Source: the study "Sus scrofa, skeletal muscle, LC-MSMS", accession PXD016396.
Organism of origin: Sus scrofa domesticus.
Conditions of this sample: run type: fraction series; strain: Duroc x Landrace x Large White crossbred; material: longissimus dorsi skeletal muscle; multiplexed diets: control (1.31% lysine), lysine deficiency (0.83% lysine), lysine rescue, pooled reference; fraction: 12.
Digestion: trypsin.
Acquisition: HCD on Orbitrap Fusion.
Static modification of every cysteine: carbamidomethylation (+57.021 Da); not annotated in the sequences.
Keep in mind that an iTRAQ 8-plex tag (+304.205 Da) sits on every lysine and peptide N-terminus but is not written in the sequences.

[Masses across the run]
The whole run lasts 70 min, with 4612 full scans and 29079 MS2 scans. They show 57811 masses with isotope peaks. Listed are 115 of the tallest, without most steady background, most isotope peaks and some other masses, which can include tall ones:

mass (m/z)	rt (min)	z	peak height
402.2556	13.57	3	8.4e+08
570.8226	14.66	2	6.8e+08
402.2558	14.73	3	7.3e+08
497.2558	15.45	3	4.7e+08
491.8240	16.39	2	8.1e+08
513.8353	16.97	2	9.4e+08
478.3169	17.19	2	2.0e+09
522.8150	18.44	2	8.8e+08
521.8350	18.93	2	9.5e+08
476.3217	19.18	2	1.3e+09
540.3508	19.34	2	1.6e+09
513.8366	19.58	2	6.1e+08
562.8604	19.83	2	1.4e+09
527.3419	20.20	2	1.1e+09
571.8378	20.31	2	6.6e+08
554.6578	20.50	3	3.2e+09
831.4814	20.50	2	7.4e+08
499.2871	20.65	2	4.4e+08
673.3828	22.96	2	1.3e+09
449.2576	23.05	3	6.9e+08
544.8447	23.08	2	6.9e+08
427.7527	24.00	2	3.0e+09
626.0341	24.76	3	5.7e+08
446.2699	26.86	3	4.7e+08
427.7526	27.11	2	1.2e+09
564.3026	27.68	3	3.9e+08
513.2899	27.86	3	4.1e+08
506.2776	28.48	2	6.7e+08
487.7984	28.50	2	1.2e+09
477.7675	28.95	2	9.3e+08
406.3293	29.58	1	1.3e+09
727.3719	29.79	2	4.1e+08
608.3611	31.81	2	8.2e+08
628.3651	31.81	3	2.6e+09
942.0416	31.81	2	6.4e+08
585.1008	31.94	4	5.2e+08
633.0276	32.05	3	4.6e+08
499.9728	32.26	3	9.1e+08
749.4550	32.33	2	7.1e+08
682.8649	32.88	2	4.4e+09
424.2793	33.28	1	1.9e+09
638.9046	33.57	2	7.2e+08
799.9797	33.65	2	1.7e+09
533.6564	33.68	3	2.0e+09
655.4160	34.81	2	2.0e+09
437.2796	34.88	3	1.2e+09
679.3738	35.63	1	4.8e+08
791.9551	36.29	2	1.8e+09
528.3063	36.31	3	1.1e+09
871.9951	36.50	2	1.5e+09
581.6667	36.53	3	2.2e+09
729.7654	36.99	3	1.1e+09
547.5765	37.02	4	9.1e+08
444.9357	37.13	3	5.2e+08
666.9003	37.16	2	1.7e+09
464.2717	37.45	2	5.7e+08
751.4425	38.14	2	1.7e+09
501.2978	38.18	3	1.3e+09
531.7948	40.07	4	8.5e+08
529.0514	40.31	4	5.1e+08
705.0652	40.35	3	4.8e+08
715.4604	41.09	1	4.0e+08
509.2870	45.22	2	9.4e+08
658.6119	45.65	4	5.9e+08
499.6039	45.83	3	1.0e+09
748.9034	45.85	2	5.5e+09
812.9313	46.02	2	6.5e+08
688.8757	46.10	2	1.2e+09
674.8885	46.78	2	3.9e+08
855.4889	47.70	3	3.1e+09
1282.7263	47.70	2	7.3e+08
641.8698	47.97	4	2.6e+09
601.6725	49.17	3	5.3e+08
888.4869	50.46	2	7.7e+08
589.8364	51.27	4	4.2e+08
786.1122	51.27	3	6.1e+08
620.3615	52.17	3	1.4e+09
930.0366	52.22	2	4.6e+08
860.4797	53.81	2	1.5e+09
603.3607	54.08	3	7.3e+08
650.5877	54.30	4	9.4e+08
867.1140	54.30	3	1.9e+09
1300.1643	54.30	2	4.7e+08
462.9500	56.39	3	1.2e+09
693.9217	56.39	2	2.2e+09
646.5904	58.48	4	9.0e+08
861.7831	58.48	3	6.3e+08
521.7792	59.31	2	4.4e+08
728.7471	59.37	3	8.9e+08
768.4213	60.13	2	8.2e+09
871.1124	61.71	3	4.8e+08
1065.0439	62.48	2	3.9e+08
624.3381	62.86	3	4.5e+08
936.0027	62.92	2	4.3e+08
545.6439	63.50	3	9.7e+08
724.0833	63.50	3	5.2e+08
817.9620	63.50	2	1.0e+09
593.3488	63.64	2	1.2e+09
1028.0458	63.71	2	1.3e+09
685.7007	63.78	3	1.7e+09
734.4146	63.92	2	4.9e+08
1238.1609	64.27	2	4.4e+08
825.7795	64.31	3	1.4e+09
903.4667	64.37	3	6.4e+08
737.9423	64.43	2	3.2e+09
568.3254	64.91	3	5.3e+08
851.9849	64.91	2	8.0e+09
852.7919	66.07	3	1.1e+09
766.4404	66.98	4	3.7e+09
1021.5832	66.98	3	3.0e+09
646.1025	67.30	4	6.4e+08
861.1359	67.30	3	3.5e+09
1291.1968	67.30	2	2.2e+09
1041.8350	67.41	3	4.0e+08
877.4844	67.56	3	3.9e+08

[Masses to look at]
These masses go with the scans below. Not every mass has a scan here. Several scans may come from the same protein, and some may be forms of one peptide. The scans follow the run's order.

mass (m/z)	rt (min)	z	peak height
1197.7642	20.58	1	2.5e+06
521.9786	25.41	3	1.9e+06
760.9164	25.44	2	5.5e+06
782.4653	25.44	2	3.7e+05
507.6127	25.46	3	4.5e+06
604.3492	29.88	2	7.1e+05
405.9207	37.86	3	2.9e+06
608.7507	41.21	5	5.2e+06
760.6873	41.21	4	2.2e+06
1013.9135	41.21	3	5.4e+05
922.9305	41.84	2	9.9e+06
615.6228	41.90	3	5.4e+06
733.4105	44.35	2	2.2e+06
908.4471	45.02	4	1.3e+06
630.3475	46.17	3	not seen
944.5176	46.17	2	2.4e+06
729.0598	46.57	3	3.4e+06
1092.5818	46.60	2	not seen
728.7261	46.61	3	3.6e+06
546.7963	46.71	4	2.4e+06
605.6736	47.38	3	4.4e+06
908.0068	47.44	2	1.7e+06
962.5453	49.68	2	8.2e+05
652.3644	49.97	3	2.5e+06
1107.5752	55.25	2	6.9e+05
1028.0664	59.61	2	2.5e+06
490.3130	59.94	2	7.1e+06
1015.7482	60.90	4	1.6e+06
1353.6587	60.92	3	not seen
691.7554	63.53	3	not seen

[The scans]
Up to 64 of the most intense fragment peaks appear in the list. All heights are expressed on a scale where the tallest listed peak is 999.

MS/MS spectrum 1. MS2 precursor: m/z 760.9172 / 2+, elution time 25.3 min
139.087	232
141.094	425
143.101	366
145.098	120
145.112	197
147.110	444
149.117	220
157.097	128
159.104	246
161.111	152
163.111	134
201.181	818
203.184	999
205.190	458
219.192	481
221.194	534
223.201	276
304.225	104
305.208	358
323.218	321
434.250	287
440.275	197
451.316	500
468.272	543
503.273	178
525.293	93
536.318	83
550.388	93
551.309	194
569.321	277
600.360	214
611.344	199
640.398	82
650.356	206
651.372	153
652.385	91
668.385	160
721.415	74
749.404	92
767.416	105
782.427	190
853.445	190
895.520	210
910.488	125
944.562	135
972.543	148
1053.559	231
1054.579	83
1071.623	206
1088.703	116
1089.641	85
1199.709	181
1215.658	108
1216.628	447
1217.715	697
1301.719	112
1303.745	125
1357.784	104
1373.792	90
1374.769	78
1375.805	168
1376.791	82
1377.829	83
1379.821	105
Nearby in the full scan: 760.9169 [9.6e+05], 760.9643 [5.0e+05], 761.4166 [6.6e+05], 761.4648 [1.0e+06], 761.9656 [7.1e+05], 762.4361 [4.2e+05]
Proposed peptide: YTVNQCK - confident
Peak labels:
451.32,y(1)
611.34,y(2)
853.45,y(4)
1053.56,y(6)
468.27,b(1)
569.32,b(2)
668.39,b(3)
782.43,b(4)
910.49,b(5)
551.31,b(2)-H2O
440.28,a(1)
640.40,a(3)

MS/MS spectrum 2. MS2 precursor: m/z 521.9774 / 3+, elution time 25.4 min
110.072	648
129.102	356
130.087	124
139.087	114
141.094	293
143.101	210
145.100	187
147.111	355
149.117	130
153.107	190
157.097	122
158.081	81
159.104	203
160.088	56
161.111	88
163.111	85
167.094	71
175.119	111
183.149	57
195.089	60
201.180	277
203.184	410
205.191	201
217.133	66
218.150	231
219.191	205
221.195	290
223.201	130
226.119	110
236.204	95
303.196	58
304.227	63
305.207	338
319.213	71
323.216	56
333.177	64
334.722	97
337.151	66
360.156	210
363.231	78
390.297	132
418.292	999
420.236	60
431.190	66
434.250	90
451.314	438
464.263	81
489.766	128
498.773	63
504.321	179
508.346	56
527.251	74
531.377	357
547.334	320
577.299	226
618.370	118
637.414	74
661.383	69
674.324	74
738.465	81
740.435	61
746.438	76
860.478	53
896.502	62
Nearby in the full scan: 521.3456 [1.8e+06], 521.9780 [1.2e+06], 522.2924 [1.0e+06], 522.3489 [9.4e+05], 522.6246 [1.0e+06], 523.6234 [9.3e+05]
Proposed peptide: IIHGSDSVK - probable
Peak labels:
451.31,y(1)
637.41,y(3)
319.21,y(3)++
420.24,y(5)++
896.50,y(6)
418.29,b(1)
531.38,b(2)
334.72,b(3)++
363.23,b(4)++
464.26,b(6)++
498.77,b(7)-H2O++
390.30,a(1)
110.07,Imm-H

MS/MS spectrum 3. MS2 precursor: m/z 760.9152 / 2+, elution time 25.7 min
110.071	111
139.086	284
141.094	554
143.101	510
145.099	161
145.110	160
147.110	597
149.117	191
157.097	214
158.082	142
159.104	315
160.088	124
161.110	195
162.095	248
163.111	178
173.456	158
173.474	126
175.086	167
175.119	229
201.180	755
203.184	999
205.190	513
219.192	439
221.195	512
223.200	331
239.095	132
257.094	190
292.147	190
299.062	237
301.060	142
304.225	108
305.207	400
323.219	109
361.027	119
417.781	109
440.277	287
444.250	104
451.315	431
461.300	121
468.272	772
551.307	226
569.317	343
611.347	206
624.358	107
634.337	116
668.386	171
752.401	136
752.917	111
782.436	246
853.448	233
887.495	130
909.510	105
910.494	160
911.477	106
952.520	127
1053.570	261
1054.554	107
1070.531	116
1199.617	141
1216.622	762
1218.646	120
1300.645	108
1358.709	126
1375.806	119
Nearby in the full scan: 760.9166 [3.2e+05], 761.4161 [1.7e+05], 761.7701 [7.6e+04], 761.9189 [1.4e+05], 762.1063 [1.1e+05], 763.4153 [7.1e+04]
The same precursor as scan 1 and at about the same time. Recurring here: scan 1's b(2), b(3), b(4), b(5), y(1), y(2), y(4) and y(6).
Proposed peptide: YTVNQCK - confident
Peak labels:
451.32,y(1)
611.35,y(2)
853.45,y(4)
952.52,y(5)
1053.57,y(6)
468.27,b(1)
569.32,b(2)
668.39,b(3)
782.44,b(4)
910.49,b(5)
1070.53,b(6)
551.31,b(2)-H2O
440.28,a(1)
752.40,parent-NH3++

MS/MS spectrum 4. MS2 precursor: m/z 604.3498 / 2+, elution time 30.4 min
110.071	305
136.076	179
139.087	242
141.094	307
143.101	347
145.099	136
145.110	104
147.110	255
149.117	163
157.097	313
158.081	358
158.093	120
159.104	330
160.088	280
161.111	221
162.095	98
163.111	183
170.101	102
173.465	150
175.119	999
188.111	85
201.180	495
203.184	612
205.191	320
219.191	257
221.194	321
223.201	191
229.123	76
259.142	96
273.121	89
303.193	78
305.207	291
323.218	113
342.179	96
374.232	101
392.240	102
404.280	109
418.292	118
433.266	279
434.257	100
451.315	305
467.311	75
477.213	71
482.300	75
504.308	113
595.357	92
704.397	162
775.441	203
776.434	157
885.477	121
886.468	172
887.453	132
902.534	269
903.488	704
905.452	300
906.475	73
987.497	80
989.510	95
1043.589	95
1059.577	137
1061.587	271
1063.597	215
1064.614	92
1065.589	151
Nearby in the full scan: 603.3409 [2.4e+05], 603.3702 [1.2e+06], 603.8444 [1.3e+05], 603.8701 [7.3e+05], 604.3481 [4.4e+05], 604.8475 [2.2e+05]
Proposed peptide: QASTLIDR - unlikely
Peak labels:
175.12,y(1)
704.40,y(6)
775.44,y(7)
433.27,b(1)
504.31,b(2)
158.09,y(1)-NH3
273.12,y(2)-NH3
595.36,parent-H2O++

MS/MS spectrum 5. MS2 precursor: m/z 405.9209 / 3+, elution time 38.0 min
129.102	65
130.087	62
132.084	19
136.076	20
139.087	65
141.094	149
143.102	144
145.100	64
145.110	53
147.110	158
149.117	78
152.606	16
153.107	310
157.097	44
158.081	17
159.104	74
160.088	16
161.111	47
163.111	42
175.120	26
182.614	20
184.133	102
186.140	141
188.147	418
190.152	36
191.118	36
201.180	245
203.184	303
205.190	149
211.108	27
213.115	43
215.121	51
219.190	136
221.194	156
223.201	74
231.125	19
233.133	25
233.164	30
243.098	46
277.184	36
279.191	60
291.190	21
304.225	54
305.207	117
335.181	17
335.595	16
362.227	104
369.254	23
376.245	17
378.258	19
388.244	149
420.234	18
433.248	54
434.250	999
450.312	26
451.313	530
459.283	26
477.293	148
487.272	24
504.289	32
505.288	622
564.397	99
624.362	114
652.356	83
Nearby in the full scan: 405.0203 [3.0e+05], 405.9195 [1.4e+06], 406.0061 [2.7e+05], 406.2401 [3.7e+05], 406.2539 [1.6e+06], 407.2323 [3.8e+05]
Proposed peptide: none found

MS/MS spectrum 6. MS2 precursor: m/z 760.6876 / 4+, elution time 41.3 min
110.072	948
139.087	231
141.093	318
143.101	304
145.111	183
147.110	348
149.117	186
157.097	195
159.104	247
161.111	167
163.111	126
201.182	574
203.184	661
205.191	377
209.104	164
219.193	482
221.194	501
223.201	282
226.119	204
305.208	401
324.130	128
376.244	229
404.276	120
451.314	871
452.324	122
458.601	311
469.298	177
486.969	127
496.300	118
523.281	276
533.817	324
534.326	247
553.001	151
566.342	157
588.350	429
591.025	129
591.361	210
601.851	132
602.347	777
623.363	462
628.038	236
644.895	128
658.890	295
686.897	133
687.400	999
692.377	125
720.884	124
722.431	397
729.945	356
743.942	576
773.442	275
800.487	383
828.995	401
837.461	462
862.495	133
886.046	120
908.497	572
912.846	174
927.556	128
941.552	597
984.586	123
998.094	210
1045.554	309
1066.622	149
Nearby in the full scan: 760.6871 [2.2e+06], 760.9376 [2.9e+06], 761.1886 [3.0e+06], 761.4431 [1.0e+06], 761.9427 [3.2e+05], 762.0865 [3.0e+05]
Proposed peptide: AKEEHLGILGPQLHADVGDK - confident
Peak labels:
451.31,y(1)
566.34,y(2)
623.36,y(3)
722.43,y(4)
837.46,y(5)
908.50,y(6)
1045.55,y(7)
523.28,y(7)++
692.38,y(10)++
720.88,y(11)++
862.50,y(14)++
376.24,b(1)
469.30,b(3)++
1066.62,b(4)
533.82,b(4)++
602.35,b(5)++
658.89,b(6)++
687.40,b(7)++
458.60,b(7)+++
743.94,b(8)++
496.30,b(8)+++
800.49,b(9)++
829.00,b(10)++
553.00,b(10)+++
941.55,b(12)++
628.04,b(12)+++
998.09,b(13)++
773.44,b(16)+++
157.10,internal VG
209.10,internal HA
226.12,internal PQ
324.13,internal HAD
110.07,Imm-H

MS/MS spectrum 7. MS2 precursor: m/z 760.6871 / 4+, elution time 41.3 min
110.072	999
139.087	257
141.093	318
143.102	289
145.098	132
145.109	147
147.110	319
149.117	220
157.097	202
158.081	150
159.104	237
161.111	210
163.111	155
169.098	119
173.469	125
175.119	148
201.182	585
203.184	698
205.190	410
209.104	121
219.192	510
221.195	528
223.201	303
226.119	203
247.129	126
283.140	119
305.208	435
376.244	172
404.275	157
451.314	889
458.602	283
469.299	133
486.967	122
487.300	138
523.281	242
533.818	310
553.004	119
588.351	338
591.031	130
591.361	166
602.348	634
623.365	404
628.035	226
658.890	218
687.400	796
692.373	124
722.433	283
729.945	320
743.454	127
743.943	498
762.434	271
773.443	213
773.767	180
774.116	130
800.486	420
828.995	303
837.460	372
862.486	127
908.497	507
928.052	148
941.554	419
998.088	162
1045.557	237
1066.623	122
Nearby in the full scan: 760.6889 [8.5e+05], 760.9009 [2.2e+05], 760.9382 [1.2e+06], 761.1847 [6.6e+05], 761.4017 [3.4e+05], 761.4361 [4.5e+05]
The same precursor as scan 6 and at about the same time. The peaks in common include that scan's y(3), y(4), y(5), y(6), y(7), y(7)++, y(10)++ and y(14)++.
Proposed peptide: AKEEHLGILGPQLHADVGDK - confident
Peak labels:
451.31,y(1)
623.37,y(3)
722.43,y(4)
837.46,y(5)
908.50,y(6)
1045.56,y(7)
523.28,y(7)++
692.37,y(10)++
862.49,y(14)++
376.24,b(1)
469.30,b(3)++
1066.62,b(4)
533.82,b(4)++
602.35,b(5)++
658.89,b(6)++
687.40,b(7)++
458.60,b(7)+++
743.94,b(8)++
800.49,b(9)++
829.00,b(10)++
553.00,b(10)+++
941.55,b(12)++
628.04,b(12)+++
998.09,b(13)++
773.44,b(16)+++
157.10,internal VG
209.10,internal HA
226.12,internal PQ
283.14,internal GPQ
110.07,Imm-H

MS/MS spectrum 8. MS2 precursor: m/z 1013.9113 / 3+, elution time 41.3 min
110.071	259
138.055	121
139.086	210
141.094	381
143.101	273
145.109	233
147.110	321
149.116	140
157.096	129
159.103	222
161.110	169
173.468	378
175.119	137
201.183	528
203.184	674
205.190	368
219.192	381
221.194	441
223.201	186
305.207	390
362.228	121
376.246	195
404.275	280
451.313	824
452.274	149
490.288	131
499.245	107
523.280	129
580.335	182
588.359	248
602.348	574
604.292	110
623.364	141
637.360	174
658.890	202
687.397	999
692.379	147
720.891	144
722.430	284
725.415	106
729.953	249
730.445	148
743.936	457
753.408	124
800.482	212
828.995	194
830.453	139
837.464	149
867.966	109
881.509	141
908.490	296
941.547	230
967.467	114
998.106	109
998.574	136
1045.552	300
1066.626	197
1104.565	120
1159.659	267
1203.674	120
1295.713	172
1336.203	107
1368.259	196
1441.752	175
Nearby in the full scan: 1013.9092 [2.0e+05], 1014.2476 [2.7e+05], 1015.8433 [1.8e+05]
Same neutral mass as scan 7, at another charge and at about the same time. Recurring here: scan 7's y(1), y(3), y(4), y(5), y(6), y(7), y(7)++ and y(10)++.
Proposed peptide: AKEEHLGILGPQLHADVGDK - confident
Peak labels:
451.31,y(1)
623.36,y(3)
722.43,y(4)
837.46,y(5)
908.49,y(6)
1045.55,y(7)
523.28,y(7)++
692.38,y(10)++
720.89,y(11)++
376.25,b(1)
1066.63,b(4)
1203.67,b(5)
602.35,b(5)++
658.89,b(6)++
687.40,b(7)++
743.94,b(8)++
800.48,b(9)++
829.00,b(10)++
941.55,b(12)++
998.11,b(13)++
1159.66,b(16)++
157.10,internal VG
110.07,Imm-H

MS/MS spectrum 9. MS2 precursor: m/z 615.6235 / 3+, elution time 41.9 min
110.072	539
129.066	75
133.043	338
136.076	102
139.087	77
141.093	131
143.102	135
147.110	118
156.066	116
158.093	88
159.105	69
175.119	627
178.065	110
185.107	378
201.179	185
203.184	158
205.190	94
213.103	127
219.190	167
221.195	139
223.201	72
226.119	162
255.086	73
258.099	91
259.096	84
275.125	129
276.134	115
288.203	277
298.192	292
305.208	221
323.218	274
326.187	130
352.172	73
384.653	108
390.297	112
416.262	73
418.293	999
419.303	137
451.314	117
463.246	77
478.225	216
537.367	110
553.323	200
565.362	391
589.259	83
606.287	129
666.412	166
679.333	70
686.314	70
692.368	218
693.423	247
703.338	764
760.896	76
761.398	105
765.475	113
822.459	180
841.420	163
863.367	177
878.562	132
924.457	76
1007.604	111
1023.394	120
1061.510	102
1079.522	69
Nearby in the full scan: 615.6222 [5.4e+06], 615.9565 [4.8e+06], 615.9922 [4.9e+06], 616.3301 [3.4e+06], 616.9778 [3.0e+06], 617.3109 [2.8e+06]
Proposed peptide: LFQECCPQSTDR - confident
Peak labels:
175.12,y(1)
478.23,y(4)
606.29,y(5)
703.34,y(6)
352.17,y(6)++
863.37,y(7)
1023.39,y(8)
418.29,b(1)
565.36,b(2)
693.42,b(3)
822.46,b(4)
158.09,y(1)-NH3
589.26,y(5)-NH3
686.31,y(6)-NH3
390.30,a(1)
537.37,a(2)
133.04,Imm-C(cam)

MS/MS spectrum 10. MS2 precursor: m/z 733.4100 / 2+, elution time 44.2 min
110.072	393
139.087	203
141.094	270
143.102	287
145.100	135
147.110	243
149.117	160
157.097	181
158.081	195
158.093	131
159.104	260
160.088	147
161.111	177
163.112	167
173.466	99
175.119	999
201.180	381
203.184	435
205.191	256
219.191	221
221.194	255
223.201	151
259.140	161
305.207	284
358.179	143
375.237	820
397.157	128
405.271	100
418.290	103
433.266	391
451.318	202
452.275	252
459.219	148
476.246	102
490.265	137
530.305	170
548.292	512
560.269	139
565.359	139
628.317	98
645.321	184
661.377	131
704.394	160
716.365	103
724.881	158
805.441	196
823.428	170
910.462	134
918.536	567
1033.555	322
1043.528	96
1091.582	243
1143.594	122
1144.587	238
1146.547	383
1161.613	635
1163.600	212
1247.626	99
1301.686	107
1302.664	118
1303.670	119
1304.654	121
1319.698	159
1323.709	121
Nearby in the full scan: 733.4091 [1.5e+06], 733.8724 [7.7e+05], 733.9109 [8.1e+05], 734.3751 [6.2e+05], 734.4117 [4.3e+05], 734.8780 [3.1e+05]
Proposed peptide: QDLTTLDVTR - confident
Peak labels:
175.12,y(1)
375.24,y(3)
490.27,y(4)
704.39,y(6)
805.44,y(7)
918.54,y(8)
1033.56,y(9)
433.27,b(1)
548.29,b(2)
661.38,b(3)
1091.58,b(7)
158.09,y(1)-NH3
259.14,y(2)-NH3
405.27,a(1)

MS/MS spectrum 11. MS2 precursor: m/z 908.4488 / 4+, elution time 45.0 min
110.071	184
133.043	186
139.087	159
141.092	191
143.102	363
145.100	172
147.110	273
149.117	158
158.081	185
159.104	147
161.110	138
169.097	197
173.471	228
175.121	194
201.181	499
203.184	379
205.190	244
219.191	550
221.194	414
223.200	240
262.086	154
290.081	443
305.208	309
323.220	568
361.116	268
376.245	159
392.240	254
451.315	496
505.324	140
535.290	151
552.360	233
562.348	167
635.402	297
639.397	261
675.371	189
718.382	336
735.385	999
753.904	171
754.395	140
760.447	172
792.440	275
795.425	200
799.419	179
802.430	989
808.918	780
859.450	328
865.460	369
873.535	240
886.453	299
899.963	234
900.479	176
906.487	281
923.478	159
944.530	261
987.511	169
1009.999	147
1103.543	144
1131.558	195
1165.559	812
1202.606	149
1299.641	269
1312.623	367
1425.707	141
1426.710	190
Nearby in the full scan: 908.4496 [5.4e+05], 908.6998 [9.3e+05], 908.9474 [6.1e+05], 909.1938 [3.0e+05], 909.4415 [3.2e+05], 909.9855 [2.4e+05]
Proposed peptide: no confident match

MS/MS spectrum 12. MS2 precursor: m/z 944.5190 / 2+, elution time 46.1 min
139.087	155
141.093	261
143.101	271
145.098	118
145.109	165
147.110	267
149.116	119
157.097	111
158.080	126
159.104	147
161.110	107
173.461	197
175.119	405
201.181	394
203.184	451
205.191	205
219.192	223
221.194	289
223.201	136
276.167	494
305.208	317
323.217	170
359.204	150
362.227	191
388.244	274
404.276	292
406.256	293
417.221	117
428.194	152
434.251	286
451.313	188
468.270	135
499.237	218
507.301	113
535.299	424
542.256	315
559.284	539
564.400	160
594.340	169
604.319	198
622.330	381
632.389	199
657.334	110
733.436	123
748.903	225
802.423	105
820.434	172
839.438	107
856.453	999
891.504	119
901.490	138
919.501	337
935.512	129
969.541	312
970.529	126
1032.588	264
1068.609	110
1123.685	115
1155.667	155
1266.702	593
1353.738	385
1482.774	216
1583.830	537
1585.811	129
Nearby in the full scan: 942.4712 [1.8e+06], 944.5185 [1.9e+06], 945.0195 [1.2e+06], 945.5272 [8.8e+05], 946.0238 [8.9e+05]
Proposed peptide: TESPTVIPTVPGETR - confident
Peak labels:
175.12,y(1)
276.17,y(2)
559.28,y(5)
856.45,y(8)
969.54,y(9)
1068.61,y(10)
1266.70,y(12)
1353.74,y(13)
1482.77,y(14)
406.26,b(1)
535.30,b(2)
622.33,b(3)
820.43,b(5)
919.50,b(6)
1032.59,b(7)
542.26,y(5)-NH3
839.44,y(8)-NH3
604.32,b(3)-H2O
802.42,b(5)-H2O
901.49,b(6)-H2O
507.30,a(2)
594.34,a(3)
891.50,a(6)
935.51,parent-H2O++

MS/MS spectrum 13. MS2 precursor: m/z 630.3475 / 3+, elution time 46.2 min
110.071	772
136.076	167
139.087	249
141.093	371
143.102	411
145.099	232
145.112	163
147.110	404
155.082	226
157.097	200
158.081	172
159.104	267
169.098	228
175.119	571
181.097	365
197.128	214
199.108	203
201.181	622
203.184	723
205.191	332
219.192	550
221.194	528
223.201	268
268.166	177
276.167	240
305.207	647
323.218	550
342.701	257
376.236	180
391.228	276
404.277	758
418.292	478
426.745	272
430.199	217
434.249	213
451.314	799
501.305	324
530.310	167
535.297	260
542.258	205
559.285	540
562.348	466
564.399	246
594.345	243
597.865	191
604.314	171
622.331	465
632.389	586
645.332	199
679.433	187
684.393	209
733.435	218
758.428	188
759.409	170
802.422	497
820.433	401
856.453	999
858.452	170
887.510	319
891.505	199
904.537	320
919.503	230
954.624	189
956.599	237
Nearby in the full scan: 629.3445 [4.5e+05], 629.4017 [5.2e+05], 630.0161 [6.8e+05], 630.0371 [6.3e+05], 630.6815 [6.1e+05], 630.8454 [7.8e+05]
Proposed peptide: TESPTVIPTVPGETR at M+1 - confident
Peak labels:
175.12,y(1)
276.17,y(2)
559.29,y(5)
759.41,y(7)
856.45,y(8)
535.30,b(2)
622.33,b(3)
820.43,b(5)
919.50,b(6)
542.26,y(5)-NH3
802.42,b(5)-H2O
594.35,a(3)
891.51,a(6)

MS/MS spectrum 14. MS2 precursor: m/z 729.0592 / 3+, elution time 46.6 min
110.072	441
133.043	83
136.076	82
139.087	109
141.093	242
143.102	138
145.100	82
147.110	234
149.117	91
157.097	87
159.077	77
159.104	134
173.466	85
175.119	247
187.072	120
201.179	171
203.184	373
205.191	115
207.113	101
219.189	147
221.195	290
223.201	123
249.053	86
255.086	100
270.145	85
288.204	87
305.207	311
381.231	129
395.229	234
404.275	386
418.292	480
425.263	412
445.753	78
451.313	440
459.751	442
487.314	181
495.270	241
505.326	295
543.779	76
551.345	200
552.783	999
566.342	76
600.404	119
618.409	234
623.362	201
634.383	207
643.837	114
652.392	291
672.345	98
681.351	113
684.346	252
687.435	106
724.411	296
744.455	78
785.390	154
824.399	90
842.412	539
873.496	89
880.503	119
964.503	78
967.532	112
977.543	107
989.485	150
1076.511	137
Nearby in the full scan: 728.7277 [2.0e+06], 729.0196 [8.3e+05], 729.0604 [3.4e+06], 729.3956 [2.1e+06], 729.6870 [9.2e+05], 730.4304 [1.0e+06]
Proposed peptide: VFTHEADLSGVTGDK at M+1 - confident
Peak labels:
451.31,y(1)
566.34,y(2)
623.36,y(3)
724.41,y(4)
880.50,y(6)
967.53,y(7)
404.28,b(1)
551.35,b(2)
652.39,b(3)
395.23,b(4)++
459.75,b(5)++
495.27,b(6)++
552.78,b(7)++
681.35,b(10)++
634.38,b(3)-H2O
543.78,b(7)-H2O++
643.84,b(9)-H2O++
672.35,b(10)-H2O++
157.10,internal GV
159.08,internal TG
187.07,internal AD
110.07,Imm-H

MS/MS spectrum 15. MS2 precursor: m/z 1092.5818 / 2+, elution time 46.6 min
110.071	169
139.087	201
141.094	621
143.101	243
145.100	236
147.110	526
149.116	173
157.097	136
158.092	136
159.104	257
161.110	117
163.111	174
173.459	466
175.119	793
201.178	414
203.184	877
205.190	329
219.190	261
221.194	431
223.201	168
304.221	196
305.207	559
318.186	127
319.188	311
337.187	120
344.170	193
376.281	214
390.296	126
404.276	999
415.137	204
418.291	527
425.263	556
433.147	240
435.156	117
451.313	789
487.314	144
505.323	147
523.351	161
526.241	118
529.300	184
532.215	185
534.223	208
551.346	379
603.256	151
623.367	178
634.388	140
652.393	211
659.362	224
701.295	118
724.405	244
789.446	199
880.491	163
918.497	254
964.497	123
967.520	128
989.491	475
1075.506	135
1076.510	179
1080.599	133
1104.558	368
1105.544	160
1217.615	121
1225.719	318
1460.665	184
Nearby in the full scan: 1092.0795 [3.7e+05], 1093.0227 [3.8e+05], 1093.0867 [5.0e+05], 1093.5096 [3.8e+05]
Proposed peptide: VFTHEADLSGVTGDK - confident
Peak labels:
451.31,y(1)
623.37,y(3)
724.41,y(4)
880.49,y(6)
967.52,y(7)
1080.60,y(8)
404.28,b(1)
551.35,b(2)
652.39,b(3)
789.45,b(4)
918.50,b(5)
1104.56,b(7)
1217.62,b(8)
634.39,b(3)-H2O
376.28,a(1)
523.35,a(2)
110.07,Imm-H
305.21,cleaved tag

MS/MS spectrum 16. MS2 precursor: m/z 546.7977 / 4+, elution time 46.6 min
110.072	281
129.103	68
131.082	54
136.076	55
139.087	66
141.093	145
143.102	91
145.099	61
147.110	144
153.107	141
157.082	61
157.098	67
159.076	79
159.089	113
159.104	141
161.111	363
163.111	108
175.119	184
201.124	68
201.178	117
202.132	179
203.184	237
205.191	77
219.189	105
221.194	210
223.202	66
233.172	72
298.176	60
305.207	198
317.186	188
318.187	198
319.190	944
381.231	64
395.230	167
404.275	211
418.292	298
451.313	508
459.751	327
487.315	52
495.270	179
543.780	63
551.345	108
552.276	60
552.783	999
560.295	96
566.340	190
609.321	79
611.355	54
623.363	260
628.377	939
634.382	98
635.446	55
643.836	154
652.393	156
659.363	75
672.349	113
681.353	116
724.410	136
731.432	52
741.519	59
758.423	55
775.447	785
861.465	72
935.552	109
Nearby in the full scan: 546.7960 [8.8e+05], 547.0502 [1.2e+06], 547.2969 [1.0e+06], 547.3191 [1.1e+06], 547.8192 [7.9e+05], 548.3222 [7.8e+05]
Same neutral mass as scan 15, at another charge and at about the same time. Recurring here: scan 15's b(1), b(2), b(3), y(1), y(3) and y(4).
Proposed peptide: VFTHEADLSGVTGDK - confident
Peak labels:
451.31,y(1)
566.34,y(2)
623.36,y(3)
724.41,y(4)
404.28,b(1)
551.35,b(2)
652.39,b(3)
395.23,b(4)++
459.75,b(5)++
495.27,b(6)++
552.78,b(7)++
609.32,b(8)++
681.35,b(10)++
634.38,b(3)-H2O
543.78,b(7)-H2O++
643.84,b(9)-H2O++
672.35,b(10)-H2O++
110.07,Imm-H

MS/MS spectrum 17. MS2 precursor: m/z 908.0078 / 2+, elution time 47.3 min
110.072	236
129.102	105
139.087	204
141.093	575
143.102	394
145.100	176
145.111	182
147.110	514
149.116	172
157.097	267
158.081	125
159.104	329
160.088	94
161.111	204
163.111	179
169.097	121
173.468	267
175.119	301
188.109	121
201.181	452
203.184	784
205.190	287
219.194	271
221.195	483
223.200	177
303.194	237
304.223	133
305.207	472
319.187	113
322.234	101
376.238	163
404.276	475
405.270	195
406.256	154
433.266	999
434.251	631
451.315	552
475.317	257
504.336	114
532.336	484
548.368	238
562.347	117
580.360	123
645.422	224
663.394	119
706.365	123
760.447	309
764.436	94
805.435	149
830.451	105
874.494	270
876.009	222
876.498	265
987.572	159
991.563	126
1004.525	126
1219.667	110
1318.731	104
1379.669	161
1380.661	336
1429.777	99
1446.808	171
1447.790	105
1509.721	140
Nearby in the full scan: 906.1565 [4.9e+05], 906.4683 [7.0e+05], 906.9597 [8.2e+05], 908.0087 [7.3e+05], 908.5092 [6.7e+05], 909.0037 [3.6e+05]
Proposed peptide: QVLDNLTM[+15.9949]EK - confident
Peak labels:
451.32,y(1)
580.36,y(2)
433.27,b(1)
532.34,b(2)
645.42,b(3)
760.45,b(4)
874.49,b(5)
987.57,b(6)
562.35,y(2)-H2O
663.39,y(3)-CH4SO
991.56,y(6)-CH4SO
405.27,a(1)
504.34,a(2)
876.01,parent-CH4SO++

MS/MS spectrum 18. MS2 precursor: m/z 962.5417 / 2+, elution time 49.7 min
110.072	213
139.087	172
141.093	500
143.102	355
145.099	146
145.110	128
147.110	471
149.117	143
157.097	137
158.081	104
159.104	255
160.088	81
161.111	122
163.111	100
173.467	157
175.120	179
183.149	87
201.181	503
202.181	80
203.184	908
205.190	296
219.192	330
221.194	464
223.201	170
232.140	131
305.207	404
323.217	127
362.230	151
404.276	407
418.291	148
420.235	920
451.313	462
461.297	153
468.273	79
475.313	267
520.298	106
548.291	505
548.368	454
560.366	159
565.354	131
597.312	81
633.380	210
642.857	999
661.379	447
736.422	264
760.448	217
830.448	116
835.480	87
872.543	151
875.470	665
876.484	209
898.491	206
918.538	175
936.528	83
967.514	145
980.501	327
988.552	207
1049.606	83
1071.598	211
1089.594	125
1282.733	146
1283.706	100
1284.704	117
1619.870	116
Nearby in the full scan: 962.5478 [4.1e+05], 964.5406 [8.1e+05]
Proposed peptide: DQIVDLTVGNNK - confident
Peak labels:
451.31,y(1)
565.35,y(2)
736.42,y(4)
835.48,y(5)
936.53,y(6)
1049.61,y(7)
420.24,b(1)
548.29,b(2)
661.38,b(3)
760.45,b(4)
875.47,b(5)
988.55,b(6)
1089.59,b(7)
1071.60,b(7)-H2O
520.30,a(2)
633.38,a(3)
305.21,cleaved tag

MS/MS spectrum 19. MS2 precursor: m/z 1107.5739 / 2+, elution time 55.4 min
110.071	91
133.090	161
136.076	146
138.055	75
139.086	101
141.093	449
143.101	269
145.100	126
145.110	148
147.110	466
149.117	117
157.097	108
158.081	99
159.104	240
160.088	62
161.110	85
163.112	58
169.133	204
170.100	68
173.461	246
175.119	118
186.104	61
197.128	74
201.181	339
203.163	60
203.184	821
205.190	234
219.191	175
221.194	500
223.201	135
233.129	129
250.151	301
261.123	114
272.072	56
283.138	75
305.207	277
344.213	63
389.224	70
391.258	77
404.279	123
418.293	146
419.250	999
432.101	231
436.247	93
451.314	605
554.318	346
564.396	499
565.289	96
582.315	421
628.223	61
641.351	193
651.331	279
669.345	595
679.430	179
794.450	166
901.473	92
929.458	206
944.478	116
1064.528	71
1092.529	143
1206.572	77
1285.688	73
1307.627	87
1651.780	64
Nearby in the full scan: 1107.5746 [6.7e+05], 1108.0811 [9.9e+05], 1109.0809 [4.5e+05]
Proposed peptide: NYSPYYNTIDDLK - confident
Peak labels:
451.31,y(1)
564.40,y(2)
679.43,y(3)
794.45,y(4)
1285.69,y(8)
419.25,b(1)
582.32,b(2)
669.35,b(3)
929.46,b(5)
1092.53,b(6)
1206.57,b(7)
1307.63,b(8)
565.29,b(2)-NH3
651.33,b(3)-H2O
391.26,a(1)
554.32,a(2)
641.35,a(3)
1064.53,a(6)
261.12,internal PY
136.08,Imm-Y

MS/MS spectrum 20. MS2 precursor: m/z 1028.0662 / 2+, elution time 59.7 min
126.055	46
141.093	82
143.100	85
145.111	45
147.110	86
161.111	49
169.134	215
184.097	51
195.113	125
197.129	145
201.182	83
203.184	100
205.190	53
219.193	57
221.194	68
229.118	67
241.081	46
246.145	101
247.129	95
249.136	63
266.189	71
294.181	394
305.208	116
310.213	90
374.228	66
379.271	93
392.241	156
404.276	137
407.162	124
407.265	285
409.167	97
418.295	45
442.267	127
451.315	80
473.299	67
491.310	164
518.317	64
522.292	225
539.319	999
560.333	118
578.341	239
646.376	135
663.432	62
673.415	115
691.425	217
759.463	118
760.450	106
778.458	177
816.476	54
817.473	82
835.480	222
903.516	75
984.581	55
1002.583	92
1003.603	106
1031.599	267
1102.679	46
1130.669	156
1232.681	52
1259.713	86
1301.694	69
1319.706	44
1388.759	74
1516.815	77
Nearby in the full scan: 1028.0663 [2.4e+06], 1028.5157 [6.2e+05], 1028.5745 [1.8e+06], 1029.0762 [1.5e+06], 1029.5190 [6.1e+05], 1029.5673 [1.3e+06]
Proposed peptide: SVSISGPVVEEQPPVLN - confident
Peak labels:
246.15,y(2)
442.27,y(4)
539.32,y(5)
392.24,b(1)
491.31,b(2)
578.34,b(3)
691.43,b(4)
778.46,b(5)
835.48,b(6)
1031.60,b(8)
1130.67,b(9)
1259.71,b(10)
1388.76,b(11)
1516.82,b(12)
229.12,y(2)-NH3
522.29,y(5)-NH3
473.30,b(2)-H2O
560.33,b(3)-H2O
673.42,b(4)-H2O
760.45,b(5)-H2O
817.47,b(6)-H2O
663.43,a(4)
1003.60,a(8)
1102.68,a(9)
169.13,internal PV-CO
195.11,internal PP
197.13,internal PV
294.18,internal PPV
310.21,internal PVL
407.27,internal PPVL

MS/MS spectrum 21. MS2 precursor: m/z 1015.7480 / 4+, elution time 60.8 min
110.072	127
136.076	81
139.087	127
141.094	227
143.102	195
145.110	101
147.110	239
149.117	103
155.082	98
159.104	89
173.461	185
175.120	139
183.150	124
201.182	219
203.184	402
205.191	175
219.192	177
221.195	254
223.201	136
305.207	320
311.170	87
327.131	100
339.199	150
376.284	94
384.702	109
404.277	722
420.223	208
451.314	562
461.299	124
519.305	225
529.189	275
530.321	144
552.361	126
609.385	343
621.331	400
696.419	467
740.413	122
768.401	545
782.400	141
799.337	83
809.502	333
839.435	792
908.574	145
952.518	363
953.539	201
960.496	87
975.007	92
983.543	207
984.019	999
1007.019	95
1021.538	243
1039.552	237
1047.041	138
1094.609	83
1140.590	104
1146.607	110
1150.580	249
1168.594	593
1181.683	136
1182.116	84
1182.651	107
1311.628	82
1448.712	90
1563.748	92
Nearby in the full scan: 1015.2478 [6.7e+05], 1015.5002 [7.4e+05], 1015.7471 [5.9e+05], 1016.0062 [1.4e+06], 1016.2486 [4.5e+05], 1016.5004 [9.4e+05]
Proposed peptide: VGCFALSEPGN[+0.9840]GSDAGAAATTAQADHDSWVLSGTK at M+2 - possible / VGCFALSEPGNGSDAGAAATTAQADHDSWVLSGTK at M+3 - unlikely
The extra dalton could be deamidation or an isotope peak.
Peak labels for the leading candidate:
451.31,y(1)
552.36,y(2)
609.39,y(3)
696.42,y(4)
809.50,y(5)
908.57,y(6)
1181.68,y(8)
960.50,y(15)++
404.28,b(1)
461.30,b(2)
621.33,b(3)
768.40,b(4)
839.44,b(5)
952.52,b(6)
1039.55,b(7)
1168.59,b(8)
1021.54,b(7)-H2O
1150.58,b(8)-H2O
1563.75,b(13)-H2O
376.28,a(1)
155.08,internal PG
327.13,internal PGN[+0.9840]G
529.19,internal PGN[+0.9840]GSD
110.07,Imm-H

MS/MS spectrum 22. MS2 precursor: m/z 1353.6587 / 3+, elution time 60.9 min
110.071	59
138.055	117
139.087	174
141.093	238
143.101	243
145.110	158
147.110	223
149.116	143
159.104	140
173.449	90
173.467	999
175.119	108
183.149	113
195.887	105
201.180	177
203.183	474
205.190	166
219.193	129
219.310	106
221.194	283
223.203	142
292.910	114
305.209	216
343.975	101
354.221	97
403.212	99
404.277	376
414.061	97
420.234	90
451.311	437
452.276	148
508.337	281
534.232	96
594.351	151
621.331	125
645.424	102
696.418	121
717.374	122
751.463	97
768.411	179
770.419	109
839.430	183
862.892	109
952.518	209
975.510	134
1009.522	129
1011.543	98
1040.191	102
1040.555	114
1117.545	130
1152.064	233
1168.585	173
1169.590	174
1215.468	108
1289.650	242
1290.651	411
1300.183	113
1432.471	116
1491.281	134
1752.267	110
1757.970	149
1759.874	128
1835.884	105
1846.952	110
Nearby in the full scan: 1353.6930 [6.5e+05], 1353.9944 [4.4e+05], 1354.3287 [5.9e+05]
Proposed peptide: VGCFALSEPGN[+0.9840]GSDAGAAATTAQADHDSWVLSGTK at M+1 - possible / VGCFALSEPGNGSDAGAAATTAQADHDSWVLSGTK at M+2 - unlikely
The extra dalton could be deamidation or an isotope peak.
Peak labels for the leading candidate:
451.31,y(1)
696.42,y(4)
717.37,y(10)++
1117.55,y(19)++
404.28,b(1)
621.33,b(3)
768.41,b(4)
839.43,b(5)
952.52,b(6)
1168.59,b(8)
110.07,Imm-H
305.21,cleaved tag
1169.59,b(8) M+1

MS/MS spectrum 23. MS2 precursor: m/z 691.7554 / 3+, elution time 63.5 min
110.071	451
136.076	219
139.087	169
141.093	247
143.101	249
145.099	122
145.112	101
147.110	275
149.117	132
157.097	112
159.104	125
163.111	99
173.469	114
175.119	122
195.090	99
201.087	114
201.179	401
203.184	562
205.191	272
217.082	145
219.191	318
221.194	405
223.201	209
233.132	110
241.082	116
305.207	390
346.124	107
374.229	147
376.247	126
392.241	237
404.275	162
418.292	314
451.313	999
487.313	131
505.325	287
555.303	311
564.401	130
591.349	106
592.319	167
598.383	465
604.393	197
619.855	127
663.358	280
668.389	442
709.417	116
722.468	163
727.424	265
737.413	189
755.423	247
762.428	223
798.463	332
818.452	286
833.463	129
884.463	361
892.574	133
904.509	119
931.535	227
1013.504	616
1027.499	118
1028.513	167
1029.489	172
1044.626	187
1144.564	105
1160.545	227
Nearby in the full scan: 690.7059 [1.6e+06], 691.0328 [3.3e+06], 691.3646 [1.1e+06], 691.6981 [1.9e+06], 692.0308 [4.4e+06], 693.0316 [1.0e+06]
Proposed peptide: ISPSELLHGIASLK - confident
Peak labels:
451.31,y(1)
564.40,y(2)
722.47,y(4)
892.57,y(6)
418.29,b(1)
505.33,b(2)
818.45,b(5)
931.54,b(6)
1044.63,b(7)
591.35,b(8)++
619.86,b(9)++
755.42,b(12)++
727.42,y(11)-H2O++
487.31,b(2)-H2O
110.07,Imm-H

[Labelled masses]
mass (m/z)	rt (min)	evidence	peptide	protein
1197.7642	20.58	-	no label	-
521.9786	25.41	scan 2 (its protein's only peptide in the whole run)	IIHGSDSVK	NME2 (rests on one peptide)
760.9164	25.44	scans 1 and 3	YTVNQCK	Ceruloplasmin (I3VKE6)
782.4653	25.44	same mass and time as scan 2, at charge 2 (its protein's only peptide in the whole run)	IIHGSDSVK	NME2 (rests on one peptide)
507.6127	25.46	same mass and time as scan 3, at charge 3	YTVNQCK	Ceruloplasmin (I3VKE6)
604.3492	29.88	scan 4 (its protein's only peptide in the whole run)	QASTLIDR (only a guess)	EPB41L2, if the peptide is right (rests on one peptide)
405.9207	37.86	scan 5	no label	-
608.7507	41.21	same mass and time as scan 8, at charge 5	AKEEHLGILGPQLHADVGDK	Ceruloplasmin (I3VKE6)
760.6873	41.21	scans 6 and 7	AKEEHLGILGPQLHADVGDK	Ceruloplasmin (I3VKE6)
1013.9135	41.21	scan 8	AKEEHLGILGPQLHADVGDK	Ceruloplasmin (I3VKE6)
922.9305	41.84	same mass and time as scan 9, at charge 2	LFQECCPQSTDR	HNRNPK
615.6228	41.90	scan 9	LFQECCPQSTDR	HNRNPK
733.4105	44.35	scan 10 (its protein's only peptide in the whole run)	QDLTTLDVTR	Eukaryotic translation initiation factor 2 subunit 3 (A0A480S467) (rests on one peptide)
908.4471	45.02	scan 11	no label	-
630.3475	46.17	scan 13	TESPTVIPTVPGETR at M+1	Ceruloplasmin (I3VKE6)
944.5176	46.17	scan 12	TESPTVIPTVPGETR	Ceruloplasmin (I3VKE6)
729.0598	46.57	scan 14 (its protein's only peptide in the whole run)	VFTHEADLSGVTGDK at M+1	Serpin domain-containing protein (F1SCC9) (rests on one peptide)
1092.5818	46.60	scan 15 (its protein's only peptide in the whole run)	VFTHEADLSGVTGDK	Serpin domain-containing protein (F1SCC9) (rests on one peptide)
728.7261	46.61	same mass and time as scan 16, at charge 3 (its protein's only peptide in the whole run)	VFTHEADLSGVTGDK	Serpin domain-containing protein (F1SCC9) (rests on one peptide)
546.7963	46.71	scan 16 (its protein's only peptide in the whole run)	VFTHEADLSGVTGDK	Serpin domain-containing protein (F1SCC9) (rests on one peptide)
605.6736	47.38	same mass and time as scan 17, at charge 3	QVLDNLTM[+15.9949]EK	KRT9 of Homo sapiens (or a close relative), a contaminant
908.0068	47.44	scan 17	QVLDNLTM[+15.9949]EK	KRT9 of Homo sapiens (or a close relative), a contaminant
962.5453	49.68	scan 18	DQIVDLTVGNNK	KRT9 of Homo sapiens (or a close relative), a contaminant
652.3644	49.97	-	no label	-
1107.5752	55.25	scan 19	NYSPYYNTIDDLK	KRT9 of Homo sapiens (or a close relative), a contaminant
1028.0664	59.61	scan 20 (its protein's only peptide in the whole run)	SVSISGPVVEEQPPVLN	Ig mu chain C region (A0A8D0WBN2) (rests on one peptide)
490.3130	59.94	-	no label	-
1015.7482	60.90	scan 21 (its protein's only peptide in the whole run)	VGCFALSEPGN[+0.9840]GSDAGAAATTAQADHDSWVLSGTK at M+2 (uncertain)	ACADS (rests on one peptide)
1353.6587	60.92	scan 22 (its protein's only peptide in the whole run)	VGCFALSEPGN[+0.9840]GSDAGAAATTAQADHDSWVLSGTK at M+1 (uncertain)	ACADS (rests on one peptide)
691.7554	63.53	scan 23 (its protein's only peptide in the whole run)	ISPSELLHGIASLK	CD47 (rests on one peptide)

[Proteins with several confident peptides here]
- Scans 1, 3, 6, 7, 8, 12 and 13: 3 peptides of Ceruloplasmin (I3VKE6). These scans cover residues 713-719, 800-819 and 841-855 of its 1100 residues.
- Scans 17, 18 and 19: 3 peptides of Keratin, type I cytoskeletal 9 (KRT9, P35527, Homo sapiens), a common contaminant. These scans cover residues 200-224 and 262-271 of its 623 residues.